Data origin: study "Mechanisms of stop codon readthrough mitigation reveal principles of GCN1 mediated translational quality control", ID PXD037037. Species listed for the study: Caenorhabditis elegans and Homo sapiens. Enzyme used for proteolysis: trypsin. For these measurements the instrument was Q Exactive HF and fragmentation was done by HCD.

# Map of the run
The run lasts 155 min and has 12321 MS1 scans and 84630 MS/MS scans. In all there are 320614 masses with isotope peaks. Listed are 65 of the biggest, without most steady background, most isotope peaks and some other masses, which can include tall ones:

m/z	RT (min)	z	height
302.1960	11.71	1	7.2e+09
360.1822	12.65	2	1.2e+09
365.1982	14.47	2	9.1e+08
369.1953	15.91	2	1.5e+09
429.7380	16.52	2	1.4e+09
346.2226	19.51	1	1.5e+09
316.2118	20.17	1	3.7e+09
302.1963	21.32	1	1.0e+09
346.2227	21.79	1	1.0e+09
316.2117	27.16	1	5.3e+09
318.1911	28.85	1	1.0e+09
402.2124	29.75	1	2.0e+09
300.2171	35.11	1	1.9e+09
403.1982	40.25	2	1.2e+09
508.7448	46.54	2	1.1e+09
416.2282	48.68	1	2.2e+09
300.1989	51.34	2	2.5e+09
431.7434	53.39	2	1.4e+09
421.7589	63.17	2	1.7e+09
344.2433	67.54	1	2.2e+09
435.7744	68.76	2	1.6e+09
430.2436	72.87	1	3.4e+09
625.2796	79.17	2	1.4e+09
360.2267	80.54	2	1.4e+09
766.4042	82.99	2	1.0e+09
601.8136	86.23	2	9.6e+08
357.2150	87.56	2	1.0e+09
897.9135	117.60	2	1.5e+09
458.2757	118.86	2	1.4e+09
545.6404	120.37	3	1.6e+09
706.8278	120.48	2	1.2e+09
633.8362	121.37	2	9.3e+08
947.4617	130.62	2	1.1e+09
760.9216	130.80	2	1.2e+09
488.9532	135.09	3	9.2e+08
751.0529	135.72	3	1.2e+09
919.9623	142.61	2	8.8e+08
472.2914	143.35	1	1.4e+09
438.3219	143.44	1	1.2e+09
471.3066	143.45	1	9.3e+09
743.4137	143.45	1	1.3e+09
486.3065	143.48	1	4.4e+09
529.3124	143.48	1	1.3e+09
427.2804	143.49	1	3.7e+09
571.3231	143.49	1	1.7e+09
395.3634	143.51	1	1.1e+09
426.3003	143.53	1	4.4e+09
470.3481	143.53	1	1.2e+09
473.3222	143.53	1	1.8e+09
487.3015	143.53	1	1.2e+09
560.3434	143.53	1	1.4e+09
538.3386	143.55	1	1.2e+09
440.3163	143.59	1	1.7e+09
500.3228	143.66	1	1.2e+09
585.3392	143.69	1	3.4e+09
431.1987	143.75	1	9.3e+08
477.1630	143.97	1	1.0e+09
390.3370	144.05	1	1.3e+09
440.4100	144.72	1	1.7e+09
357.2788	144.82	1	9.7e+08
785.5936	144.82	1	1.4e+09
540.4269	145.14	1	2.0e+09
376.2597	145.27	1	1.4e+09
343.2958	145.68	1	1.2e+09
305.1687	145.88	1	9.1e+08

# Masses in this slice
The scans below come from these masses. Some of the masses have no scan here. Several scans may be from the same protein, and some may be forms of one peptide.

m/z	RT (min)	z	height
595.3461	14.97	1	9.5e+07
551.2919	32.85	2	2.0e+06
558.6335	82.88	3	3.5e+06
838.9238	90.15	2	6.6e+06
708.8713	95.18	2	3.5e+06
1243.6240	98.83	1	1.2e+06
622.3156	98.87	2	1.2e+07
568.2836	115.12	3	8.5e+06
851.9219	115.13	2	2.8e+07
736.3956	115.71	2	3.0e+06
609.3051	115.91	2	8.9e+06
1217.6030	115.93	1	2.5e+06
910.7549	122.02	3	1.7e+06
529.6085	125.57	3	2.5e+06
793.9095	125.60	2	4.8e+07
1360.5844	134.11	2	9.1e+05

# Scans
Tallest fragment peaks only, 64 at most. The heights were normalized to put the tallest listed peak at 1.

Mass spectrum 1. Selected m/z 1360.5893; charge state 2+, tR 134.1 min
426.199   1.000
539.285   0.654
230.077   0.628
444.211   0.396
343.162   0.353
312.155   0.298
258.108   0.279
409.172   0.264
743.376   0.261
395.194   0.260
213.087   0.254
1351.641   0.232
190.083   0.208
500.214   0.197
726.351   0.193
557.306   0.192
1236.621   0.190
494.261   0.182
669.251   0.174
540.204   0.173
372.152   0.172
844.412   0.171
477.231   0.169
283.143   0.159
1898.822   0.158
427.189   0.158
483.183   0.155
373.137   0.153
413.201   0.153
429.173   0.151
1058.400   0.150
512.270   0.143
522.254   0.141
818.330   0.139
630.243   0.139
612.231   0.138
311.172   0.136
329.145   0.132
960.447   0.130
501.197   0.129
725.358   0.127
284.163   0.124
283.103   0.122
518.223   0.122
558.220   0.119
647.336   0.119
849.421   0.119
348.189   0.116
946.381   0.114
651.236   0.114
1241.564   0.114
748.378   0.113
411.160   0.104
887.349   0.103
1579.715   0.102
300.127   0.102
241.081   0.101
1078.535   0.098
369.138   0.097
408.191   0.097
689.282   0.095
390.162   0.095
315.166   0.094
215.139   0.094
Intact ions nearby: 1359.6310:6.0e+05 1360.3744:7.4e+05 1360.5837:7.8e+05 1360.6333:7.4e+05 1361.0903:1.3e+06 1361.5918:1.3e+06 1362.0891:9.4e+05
Fragment annotation: 190.083 (y2), 390.162 (y4), 518.223 (y5), 689.282 (y7), 818.330 (y8), 946.381 (y9), 230.077 (b2), 343.162 (b3), 444.211 (b4), 743.376 (b6), 844.412 (b7), 372.152 (y4-H2O), 373.137 (y4-NH3), 500.214 (y5-H2O), 501.197 (y5-NH3), 1058.400 (y10-NH3), 426.199 (b4-H2O), 427.189 (b4-NH3), 539.285 (b5-H2O), 725.358 (b6-H2O), 726.351 (b6-NH3), 315.166 (a3), 215.139 (internal LT), 258.108 (internal QE), 329.145 (internal QEA), 429.173 (internal QEGN)
Potential peptides: {"DNLTLWTSDVGAEDQEQEGNQEAGN": "good"}

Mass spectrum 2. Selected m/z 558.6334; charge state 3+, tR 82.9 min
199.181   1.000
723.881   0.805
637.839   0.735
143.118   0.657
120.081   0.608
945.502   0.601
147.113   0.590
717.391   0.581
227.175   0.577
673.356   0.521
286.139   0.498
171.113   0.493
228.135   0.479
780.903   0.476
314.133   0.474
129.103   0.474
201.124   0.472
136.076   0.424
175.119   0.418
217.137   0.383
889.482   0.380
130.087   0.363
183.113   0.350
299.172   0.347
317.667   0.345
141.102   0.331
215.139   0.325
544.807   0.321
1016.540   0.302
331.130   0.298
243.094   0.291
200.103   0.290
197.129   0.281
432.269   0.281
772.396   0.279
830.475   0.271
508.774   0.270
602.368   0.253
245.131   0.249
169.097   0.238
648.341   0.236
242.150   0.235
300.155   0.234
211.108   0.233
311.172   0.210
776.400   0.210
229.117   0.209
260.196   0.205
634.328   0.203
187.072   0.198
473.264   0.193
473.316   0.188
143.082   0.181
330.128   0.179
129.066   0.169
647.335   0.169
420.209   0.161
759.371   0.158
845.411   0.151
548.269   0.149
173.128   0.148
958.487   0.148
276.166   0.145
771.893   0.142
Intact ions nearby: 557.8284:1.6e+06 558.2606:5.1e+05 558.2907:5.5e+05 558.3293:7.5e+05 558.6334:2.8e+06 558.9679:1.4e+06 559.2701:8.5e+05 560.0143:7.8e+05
Fragment annotation: 175.119 (y1), 276.166 (y2), 432.269 (y3), 634.328 (y5), 317.667 (y5^2+), 544.807 (y9^2+), 637.839 (y11^2+), 673.356 (y12^2+), 723.881 (y13^2+), 780.903 (y14^2+), 228.135 (b2), 845.411 (y7-NH3), 771.893 (y14-H2O^2+), 772.396 (y14-NH3^2+), 211.108 (b2-NH3), 311.172 (b3-H2O), 300.155 (internal GEL)
Potential peptides: {"INTAGELIIDSDRTR": "firm"}

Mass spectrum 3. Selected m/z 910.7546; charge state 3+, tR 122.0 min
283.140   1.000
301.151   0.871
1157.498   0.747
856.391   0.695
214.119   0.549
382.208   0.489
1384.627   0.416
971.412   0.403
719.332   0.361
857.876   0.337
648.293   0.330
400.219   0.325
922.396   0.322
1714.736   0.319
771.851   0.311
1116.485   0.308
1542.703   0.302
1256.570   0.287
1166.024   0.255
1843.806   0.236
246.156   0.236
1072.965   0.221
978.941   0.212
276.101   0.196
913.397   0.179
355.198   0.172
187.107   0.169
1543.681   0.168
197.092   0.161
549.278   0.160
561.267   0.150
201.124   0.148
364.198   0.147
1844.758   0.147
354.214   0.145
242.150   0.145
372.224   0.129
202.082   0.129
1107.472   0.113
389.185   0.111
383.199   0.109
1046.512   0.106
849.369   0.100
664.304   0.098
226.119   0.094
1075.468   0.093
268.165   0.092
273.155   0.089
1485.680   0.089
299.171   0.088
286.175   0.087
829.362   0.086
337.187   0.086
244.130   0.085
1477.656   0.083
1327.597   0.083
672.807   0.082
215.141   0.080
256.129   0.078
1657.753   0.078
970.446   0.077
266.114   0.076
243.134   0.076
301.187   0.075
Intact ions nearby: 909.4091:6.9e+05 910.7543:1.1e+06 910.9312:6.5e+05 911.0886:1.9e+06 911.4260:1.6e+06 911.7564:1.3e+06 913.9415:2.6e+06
Fragment annotation: 246.156 (y2), 561.267 (y5), 648.293 (y6), 719.332 (y7), 856.391 (y8), 971.412 (y9), 1157.498 (y10), 1256.570 (y11), 1327.597 (y12), 664.304 (y12^2+), 1384.627 (y13), 1485.680 (y14), 1542.703 (y15), 771.851 (y15^2+), 829.362 (y16^2+), 1714.736 (y17), 857.876 (y17^2+), 1843.806 (y18), 922.396 (y18^2+), 978.941 (y19^2+), 1072.965 (y21^2+), 1116.485 (y22^2+), 1166.024 (y23^2+), 214.119 (b2), 301.151 (b3), 400.219 (b4), 849.369 (y17-NH3^2+), 913.397 (y18-H2O^2+), 1107.472 (y22-H2O^2+), 197.092 (b2-NH3), 283.140 (b3-H2O), 382.208 (b4-H2O), 383.199 (b4-NH3), 273.155 (a3), 372.224 (a4), 187.107 (internal SV), 202.082 (internal NS), 215.141 (internal IE-CO), 226.119 (internal VSG-H2O), 243.134 (internal IE), 244.130 (internal VSG), 268.165 (internal SVV-H2O), 276.101 (internal SGM), 286.175 (internal SVV), 389.185 (internal SGMI)
Potential peptides: {"VNSVVSGMIEGDGTGAVWDHASGEEAR": "firm"}

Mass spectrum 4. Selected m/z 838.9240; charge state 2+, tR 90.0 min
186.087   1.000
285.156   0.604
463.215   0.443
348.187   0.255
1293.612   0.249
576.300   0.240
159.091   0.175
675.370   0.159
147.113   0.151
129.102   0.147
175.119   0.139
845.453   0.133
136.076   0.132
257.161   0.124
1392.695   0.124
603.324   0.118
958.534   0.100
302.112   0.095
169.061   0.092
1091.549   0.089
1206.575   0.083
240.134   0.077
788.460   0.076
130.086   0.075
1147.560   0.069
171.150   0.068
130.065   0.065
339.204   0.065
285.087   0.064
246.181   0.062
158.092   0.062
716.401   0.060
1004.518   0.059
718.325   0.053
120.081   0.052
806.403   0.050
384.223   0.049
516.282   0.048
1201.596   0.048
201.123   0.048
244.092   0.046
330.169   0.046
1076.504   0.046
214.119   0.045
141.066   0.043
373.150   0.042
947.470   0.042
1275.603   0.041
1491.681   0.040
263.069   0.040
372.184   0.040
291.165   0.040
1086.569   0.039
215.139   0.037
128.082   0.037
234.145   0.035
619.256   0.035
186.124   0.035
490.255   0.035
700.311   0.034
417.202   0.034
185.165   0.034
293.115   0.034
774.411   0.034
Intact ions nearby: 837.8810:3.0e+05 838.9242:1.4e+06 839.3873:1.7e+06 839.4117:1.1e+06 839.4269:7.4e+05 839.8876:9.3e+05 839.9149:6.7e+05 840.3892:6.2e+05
Fragment annotation: no assignments
Potential peptides: unassigned

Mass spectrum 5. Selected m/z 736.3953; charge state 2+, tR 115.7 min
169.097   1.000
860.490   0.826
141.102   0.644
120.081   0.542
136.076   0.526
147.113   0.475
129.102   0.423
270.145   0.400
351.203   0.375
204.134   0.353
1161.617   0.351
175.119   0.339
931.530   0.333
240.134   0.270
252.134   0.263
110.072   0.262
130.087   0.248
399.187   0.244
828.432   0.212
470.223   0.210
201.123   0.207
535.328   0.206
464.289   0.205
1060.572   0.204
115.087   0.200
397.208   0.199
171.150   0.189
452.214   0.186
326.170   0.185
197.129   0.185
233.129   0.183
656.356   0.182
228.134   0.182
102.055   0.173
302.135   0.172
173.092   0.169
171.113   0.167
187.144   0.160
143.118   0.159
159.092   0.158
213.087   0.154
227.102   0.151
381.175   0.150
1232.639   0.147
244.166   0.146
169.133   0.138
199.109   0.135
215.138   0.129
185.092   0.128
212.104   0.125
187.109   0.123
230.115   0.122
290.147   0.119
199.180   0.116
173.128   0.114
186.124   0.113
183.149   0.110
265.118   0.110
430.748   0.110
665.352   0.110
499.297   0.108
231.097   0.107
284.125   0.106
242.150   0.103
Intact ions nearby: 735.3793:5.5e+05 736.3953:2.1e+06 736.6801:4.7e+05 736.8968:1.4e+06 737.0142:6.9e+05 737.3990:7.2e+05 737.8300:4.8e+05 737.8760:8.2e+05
Fragment annotation: 147.113 (y1), 204.134 (y2), 351.203 (y3), 464.289 (y4), 535.328 (y5), 860.490 (y8), 430.748 (y8^2+), 931.530 (y9), 1060.572 (y10), 1161.617 (y11), 665.352 (y13^2+), 240.134 (b3), 129.102 (y1-H2O), 130.087 (y1-NH3), 186.124 (y2-H2O), 187.109 (y2-NH3), 656.356 (y13-H2O^2+), 115.087 (a2), 252.134 (internal PAT-H2O), 270.145 (internal PAT), 284.125 (internal ATE-H2O), 302.135 (internal ATE), 326.170 (internal PEV), 397.208 (internal APEV), 399.187 (internal PATE), 470.223 (internal PATEA), 102.055 (immonium E), 120.081 (immonium F)
Potential peptides: {"AAPATEAPEVALFGK": "firm"}

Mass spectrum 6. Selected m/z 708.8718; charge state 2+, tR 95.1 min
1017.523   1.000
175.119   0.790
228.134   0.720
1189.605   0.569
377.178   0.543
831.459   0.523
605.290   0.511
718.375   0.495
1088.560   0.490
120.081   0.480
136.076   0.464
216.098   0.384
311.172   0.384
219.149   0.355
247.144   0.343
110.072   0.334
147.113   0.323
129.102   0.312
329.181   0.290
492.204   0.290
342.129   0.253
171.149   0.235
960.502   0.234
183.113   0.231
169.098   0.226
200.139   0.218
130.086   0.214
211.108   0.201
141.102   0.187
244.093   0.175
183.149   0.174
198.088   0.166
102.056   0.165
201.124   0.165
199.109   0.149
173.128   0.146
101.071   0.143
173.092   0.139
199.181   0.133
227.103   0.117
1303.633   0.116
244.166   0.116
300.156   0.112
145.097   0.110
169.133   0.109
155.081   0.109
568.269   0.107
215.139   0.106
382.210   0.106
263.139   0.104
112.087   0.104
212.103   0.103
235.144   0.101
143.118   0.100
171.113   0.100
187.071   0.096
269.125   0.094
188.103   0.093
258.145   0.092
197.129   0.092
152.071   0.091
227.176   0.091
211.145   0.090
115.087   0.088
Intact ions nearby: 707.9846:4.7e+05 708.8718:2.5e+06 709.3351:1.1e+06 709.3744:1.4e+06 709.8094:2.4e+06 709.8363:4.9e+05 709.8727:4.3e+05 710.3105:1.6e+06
Against scan 2, this peptide measures about 257.15 Da lighter. Shared peaks include scan 2's b2 and y1. Shifted by that mass: that scan's y5 to 377.178 (y3 here).
Fragment annotation: 175.119 (y1), 377.178 (y3), 492.204 (y4), 605.290 (y5), 718.375 (y6), 831.459 (y7), 960.502 (y8), 1017.523 (y9), 1088.560 (y10), 1189.605 (y11), 228.134 (b2), 329.181 (b3), 211.108 (b2-NH3), 311.172 (b3-H2O), 382.210 (b4-H2O), 568.269 (b6-H2O), 200.139 (a2), 145.097 (internal TA-CO), 155.081 (internal TA-H2O), 173.092 (internal TA), 187.071 (internal GE), 188.103 (internal NT-CO), 198.088 (internal NT-H2O), 199.181 (internal LI-CO), 216.098 (internal NT), 227.176 (internal LI), 300.156 (internal GEL), 102.056 (immonium E), 112.087 (immonium R-NH3)
Potential peptides: {"INTAGELIIDSDR": "firm"}

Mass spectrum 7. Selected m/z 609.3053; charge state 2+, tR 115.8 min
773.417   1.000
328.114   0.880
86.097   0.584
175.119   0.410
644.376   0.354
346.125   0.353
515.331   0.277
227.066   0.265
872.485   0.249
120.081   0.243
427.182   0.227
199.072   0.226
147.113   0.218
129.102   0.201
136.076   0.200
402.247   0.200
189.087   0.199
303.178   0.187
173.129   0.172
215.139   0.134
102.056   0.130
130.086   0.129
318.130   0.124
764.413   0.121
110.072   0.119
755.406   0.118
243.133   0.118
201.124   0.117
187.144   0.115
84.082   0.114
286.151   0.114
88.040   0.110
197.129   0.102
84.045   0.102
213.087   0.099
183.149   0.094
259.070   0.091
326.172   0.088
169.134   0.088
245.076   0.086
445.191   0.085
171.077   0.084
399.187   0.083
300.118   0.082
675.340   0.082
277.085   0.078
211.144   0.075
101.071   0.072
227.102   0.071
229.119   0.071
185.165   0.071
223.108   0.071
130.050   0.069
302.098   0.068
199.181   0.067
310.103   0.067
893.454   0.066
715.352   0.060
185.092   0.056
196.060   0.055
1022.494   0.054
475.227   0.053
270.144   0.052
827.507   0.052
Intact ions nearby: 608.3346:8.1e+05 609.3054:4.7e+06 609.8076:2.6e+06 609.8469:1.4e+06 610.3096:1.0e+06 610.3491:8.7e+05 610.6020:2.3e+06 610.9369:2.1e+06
Fragment annotation: 175.119 (y1), 303.178 (y2), 402.247 (y3), 515.331 (y4), 644.376 (y5), 773.417 (y6), 872.485 (y7), 130.050 (b1), 245.076 (b2), 346.125 (b3), 445.191 (b4), 286.151 (y2-NH3), 755.406 (y6-H2O), 227.066 (b2-H2O), 328.114 (b3-H2O), 427.182 (b4-H2O), 102.056 (a1), 318.130 (a3), 173.129 (internal TV-CO), 201.124 (internal TV), 215.139 (internal EL-CO), 229.119 (internal VE), 243.133 (internal EL), 84.045 (immonium E-H2O), 86.097 (immonium L/I), 88.040 (immonium D), 101.071 (immonium Q)
Potential peptides: {"(+42.01)-SDTVEELVQR": "firm"}

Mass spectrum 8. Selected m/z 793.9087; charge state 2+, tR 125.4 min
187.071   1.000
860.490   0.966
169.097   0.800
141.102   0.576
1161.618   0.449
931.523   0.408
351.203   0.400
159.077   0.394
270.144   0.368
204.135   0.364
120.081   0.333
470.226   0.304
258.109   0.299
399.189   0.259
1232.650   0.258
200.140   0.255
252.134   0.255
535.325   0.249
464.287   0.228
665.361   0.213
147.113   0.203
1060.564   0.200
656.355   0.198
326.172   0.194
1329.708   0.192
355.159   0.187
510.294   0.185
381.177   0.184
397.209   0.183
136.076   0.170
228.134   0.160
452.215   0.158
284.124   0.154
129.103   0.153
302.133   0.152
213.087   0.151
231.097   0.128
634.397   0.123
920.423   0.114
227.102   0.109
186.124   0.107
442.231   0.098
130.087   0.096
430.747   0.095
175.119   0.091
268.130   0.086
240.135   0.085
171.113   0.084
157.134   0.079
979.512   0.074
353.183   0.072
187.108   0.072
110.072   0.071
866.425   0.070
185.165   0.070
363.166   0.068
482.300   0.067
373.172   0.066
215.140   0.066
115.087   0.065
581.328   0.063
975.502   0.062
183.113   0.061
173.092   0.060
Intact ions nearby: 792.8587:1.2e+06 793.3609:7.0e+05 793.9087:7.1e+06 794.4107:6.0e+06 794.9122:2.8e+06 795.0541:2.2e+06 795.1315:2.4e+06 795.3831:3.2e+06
Against scan 5, this peptide measures about 115.03 Da heavier. The peaks in common include that scan's y4, y5, y8, y8^2+, y9, y10, y11 and y13^2+. Shifted by that mass: that scan's b3 to 355.159 (b4 here).
Fragment annotation: 147.113 (y1), 204.135 (y2), 351.203 (y3), 464.287 (y4), 535.325 (y5), 634.397 (y6), 860.490 (y8), 430.747 (y8^2+), 931.523 (y9), 1060.564 (y10), 1161.618 (y11), 1232.650 (y12), 1329.708 (y13), 665.361 (y13^2+), 187.071 (b2), 258.109 (b3), 355.159 (b4), 129.103 (y1-H2O), 130.087 (y1-NH3), 186.124 (y2-H2O), 187.108 (y2-NH3), 656.355 (y13-H2O^2+), 159.077 (a2), 141.102 (internal AP-CO), 169.097 (internal AP), 171.113 (internal VA), 173.092 (internal AT), 213.087 (internal TE-H2O), 227.102 (internal PE), 231.097 (internal TE), 240.135 (internal AAP), 252.134 (internal PAT-H2O), 270.144 (internal PAT), 284.124 (internal ATE-H2O), 302.133 (internal ATE), 326.172 (internal PEV), 373.172 (internal ATEA), 397.209 (internal APEV), 399.189 (internal PATE), 470.226 (internal PATEA), 510.294 (internal PEVAL), 120.081 (immonium F)
Potential peptides: {"DAAPATEAPEVALFGK": "firm"}

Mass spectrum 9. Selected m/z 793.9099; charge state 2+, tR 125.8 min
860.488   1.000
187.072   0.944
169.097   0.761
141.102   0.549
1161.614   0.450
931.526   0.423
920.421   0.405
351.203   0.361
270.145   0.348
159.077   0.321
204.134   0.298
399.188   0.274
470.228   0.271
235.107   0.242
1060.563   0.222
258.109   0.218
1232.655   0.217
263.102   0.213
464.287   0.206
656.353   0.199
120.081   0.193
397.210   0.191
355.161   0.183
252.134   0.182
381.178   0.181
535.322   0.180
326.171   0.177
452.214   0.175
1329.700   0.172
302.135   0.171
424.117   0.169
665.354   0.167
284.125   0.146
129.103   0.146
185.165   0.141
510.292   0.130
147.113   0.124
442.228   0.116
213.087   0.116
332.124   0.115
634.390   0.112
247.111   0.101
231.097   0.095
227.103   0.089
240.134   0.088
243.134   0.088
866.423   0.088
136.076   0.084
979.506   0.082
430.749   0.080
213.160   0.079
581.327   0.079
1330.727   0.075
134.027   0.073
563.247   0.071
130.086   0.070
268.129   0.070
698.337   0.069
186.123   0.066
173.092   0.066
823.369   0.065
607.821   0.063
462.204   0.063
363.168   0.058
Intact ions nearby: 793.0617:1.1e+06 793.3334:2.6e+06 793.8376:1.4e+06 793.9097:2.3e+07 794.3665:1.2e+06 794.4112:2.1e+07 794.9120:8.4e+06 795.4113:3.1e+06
Same precursor as scan 8 and at about the same time. Recurring here: scan 8's y8, y8^2+, y9, y10, y11, y12, y13 and y13^2+.
Fragment annotation: 147.113 (y1), 204.134 (y2), 351.203 (y3), 464.287 (y4), 535.322 (y5), 634.390 (y6), 860.488 (y8), 430.749 (y8^2+), 931.526 (y9), 1060.563 (y10), 1161.614 (y11), 1232.655 (y12), 1329.700 (y13), 665.354 (y13^2+), 187.072 (b2), 258.109 (b3), 355.161 (b4), 129.103 (y1-H2O), 130.086 (y1-NH3), 186.123 (y2-H2O), 607.821 (y12-H2O^2+), 656.353 (y13-H2O^2+), 159.077 (a2), 141.102 (internal AP-CO), 169.097 (internal AP), 173.092 (internal AT), 213.087 (internal TE-H2O), 227.103 (internal PE), 231.097 (internal TE), 240.134 (internal AAP), 252.134 (internal PAT-H2O), 270.145 (internal PAT), 284.125 (internal ATE-H2O), 302.135 (internal ATE), 326.171 (internal PEV), 397.210 (internal APEV), 399.188 (internal PATE), 470.228 (internal PATEA), 510.292 (internal PEVAL), 120.081 (immonium F)
Potential peptides: {"DAAPATEAPEVALFGK": "firm"}

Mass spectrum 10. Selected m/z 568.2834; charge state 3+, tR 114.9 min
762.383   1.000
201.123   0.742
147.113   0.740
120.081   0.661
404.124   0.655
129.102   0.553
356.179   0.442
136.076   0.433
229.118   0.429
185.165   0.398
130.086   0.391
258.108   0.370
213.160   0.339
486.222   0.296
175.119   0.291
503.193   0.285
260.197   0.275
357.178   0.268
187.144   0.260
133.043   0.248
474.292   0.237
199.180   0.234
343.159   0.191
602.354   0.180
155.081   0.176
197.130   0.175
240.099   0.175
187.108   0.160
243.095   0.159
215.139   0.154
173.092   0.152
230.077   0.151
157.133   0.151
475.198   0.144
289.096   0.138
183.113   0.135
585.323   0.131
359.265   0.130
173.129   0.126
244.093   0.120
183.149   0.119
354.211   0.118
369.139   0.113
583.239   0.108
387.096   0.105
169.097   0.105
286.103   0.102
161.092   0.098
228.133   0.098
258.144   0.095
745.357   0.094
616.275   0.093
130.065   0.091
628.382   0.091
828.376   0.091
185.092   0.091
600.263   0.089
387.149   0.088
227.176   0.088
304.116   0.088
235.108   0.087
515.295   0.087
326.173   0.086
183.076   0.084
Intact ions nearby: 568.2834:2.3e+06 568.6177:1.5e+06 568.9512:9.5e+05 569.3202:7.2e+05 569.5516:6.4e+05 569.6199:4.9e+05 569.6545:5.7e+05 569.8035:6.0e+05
Fragment annotation: 147.113 (y1), 260.197 (y2), 359.265 (y3), 474.292 (y4), 602.354 (y5), 762.383 (y6), 229.118 (b2), 357.178 (b3), 486.222 (b4), 828.376 (b7), 129.102 (y1-H2O), 130.086 (y1-NH3), 585.323 (y5-NH3), 745.357 (y6-NH3), 201.123 (a2), 343.159 (internal LND), 369.139 (internal EQE-H2O), 387.149 (internal EQE), 404.124 (internal C(+57.02)QD), 503.193 (internal NDIC(+57.02)), 133.043 (immonium C(cam))
Potential peptides: {"VEQELNDIC(+57.02)QDVLK": "firm"}

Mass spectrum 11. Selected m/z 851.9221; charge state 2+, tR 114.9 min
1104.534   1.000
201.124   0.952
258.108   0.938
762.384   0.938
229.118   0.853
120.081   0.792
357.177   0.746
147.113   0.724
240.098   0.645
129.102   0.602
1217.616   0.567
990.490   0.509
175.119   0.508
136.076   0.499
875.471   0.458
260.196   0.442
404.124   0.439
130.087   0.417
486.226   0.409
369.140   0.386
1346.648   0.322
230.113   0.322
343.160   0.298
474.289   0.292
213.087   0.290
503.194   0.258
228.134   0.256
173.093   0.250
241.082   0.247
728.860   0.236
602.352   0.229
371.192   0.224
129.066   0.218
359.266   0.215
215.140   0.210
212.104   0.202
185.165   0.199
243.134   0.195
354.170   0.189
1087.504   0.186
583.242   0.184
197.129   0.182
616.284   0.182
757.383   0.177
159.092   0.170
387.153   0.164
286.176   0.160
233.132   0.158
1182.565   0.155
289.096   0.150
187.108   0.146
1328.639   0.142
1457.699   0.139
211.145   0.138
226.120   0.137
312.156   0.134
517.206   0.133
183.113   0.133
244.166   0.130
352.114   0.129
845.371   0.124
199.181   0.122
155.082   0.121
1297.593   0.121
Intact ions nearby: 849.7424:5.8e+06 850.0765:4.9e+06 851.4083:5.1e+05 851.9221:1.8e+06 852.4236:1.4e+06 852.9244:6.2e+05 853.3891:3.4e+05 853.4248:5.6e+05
The same neutral mass as scan 10, at another charge and at about the same time. The peaks in common include that scan's b3, b4, y1, y2, y3, y4, y5 and y6.
Fragment annotation: 147.113 (y1), 260.196 (y2), 359.266 (y3), 474.289 (y4), 602.352 (y5), 762.384 (y6), 875.471 (y7), 990.490 (y8), 1104.534 (y9), 1217.616 (y10), 1346.648 (y11), 229.118 (b2), 357.177 (b3), 486.226 (b4), 129.102 (y1-H2O), 130.087 (y1-NH3), 1087.504 (y9-NH3), 1328.639 (y11-H2O), 1457.699 (y12-NH3), 728.860 (y12-H2O^2+), 201.124 (a2), 215.140 (internal EL-CO), 228.134 (internal LN), 230.113 (internal EQ-CO), 240.098 (internal EQ-H2O), 243.134 (internal EL), 258.108 (internal EQ), 289.096 (internal C(+57.02)Q), 343.160 (internal LND), 369.140 (internal EQE-H2O), 371.192 (internal QEL), 387.153 (internal EQE), 404.124 (internal C(+57.02)QD), 503.194 (internal NDIC(+57.02)), 517.206 (internal DIC(+57.02)Q)
Potential peptides: {"VEQELNDIC(+57.02)QDVLK": "firm"}

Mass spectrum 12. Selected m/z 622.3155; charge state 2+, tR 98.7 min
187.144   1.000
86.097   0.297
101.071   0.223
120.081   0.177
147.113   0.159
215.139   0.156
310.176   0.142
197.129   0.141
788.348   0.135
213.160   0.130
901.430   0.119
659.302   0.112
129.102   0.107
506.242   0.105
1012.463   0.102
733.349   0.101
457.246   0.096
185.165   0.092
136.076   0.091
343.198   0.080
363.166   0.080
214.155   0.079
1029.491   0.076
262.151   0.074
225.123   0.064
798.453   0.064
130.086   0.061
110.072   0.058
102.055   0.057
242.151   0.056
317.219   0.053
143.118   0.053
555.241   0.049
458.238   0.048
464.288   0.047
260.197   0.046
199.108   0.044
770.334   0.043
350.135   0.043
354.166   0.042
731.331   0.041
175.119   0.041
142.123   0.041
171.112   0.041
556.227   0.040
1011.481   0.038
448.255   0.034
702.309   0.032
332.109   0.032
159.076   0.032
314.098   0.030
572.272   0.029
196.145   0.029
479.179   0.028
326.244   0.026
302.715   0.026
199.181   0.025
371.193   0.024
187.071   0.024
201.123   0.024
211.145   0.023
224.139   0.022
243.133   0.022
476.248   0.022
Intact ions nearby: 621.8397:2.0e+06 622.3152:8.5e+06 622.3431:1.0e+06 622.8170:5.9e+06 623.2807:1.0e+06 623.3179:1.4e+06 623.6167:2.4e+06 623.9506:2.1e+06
Fragment annotation: 147.113 (y1), 310.176 (y2), 457.246 (y3), 572.272 (y4), 659.302 (y5), 788.348 (y6), 901.430 (y7), 1029.491 (y8), 215.139 (b2), 343.198 (b3), 129.102 (y1-H2O), 130.086 (y1-NH3), 555.241 (y4-NH3), 770.334 (y6-H2O), 1011.481 (y8-H2O), 1012.463 (y8-NH3), 506.242 (y8-H2O^2+), 197.129 (b2-H2O), 187.144 (a2), 214.155 (internal IQ-CO), 225.123 (internal IE-H2O), 242.151 (internal IQ), 243.133 (internal IE), 314.098 (internal ESD-H2O), 332.109 (internal ESD), 350.135 (internal SDF), 371.193 (internal QIE), 479.179 (internal ESDF), 86.097 (immonium L/I), 101.071 (immonium Q), 102.055 (immonium E), 120.081 (immonium F), 136.076 (immonium Y)
Potential peptides: {"TIQIESDFYK": "firm"}

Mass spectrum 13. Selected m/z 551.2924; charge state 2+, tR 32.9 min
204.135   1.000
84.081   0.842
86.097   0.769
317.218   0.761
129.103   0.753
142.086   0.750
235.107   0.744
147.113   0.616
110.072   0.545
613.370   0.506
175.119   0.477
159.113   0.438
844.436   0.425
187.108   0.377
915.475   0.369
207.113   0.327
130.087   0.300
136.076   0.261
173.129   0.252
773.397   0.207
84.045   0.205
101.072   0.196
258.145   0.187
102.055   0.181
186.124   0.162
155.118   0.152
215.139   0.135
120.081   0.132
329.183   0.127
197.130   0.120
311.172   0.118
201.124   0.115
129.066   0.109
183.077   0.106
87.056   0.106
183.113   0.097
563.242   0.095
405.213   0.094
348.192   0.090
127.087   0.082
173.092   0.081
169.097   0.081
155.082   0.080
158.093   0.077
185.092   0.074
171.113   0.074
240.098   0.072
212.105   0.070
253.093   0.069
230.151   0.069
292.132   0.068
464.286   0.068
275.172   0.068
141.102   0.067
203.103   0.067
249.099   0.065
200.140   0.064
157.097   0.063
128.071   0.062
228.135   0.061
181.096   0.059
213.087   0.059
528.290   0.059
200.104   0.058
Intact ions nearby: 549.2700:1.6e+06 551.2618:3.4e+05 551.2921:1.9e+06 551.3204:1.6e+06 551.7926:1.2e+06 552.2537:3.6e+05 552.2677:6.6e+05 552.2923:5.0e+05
Fragment annotation: 175.119 (y1), 613.370 (y5), 773.397 (y6), 844.436 (y7), 915.475 (y8), 258.145 (b2), 329.183 (b3), 158.093 (y1-NH3), 311.172 (b3-H2O), 159.113 (a1), 230.151 (a2), 84.045 (immonium E-H2O), 86.097 (immonium L/I), 102.055 (immonium E)
Potential peptides: {"K(+58.01)AAC(+57.02)PIVER": "fair"}

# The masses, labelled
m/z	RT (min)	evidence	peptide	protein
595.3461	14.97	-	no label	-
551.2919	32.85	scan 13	K(+58.01)AAC(+57.02)PIVER (uncertain)	rps-5, if the peptide is right
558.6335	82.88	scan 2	INTAGELIIDSDRTR	mrpl-58
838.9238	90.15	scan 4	no label	-
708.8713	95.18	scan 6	INTAGELIIDSDR	mrpl-58
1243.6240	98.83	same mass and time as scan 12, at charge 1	TIQIESDFYK	nap-1
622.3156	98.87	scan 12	TIQIESDFYK	nap-1
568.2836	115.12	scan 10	VEQELNDIC(+57.02)QDVLK	par-5
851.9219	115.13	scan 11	VEQELNDIC(+57.02)QDVLK	par-5
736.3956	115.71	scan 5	AAPATEAPEVALFGK	rps-5
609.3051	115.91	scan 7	(+42.01)-SDTVEELVQR	par-5
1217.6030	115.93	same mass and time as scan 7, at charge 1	(+42.01)-SDTVEELVQR	par-5
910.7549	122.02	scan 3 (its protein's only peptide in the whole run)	VNSVVSGMIEGDGTGAVWDHASGEEAR	DeHydrogenases, Short chain (O61709) (rests on one peptide)
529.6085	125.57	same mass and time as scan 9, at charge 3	DAAPATEAPEVALFGK	rps-5
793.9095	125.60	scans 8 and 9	DAAPATEAPEVALFGK	rps-5
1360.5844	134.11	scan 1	DNLTLWTSDVGAEDQEQEGNQEAGN	par-5

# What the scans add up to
- Scans 1, 7, 10 and 11: 3 peptides of 14-3-3-like protein 1 (par-5, P41932). These scans cover residues 2-11, 88-101 and 224-248 of its 248 residues.
- Scans 2 and 6: 2 peptides of Large ribosomal subunit protein mL62 (mrpl-58, Q95QC2). These scans cover residues 83-97 of its 165 residues.
- Scans 5, 8 and 9: 2 peptides of Small ribosomal subunit protein uS7 (rps-5, P49041). These scans cover residues 13-28 of its 210 residues. Scan 13 may belong here too.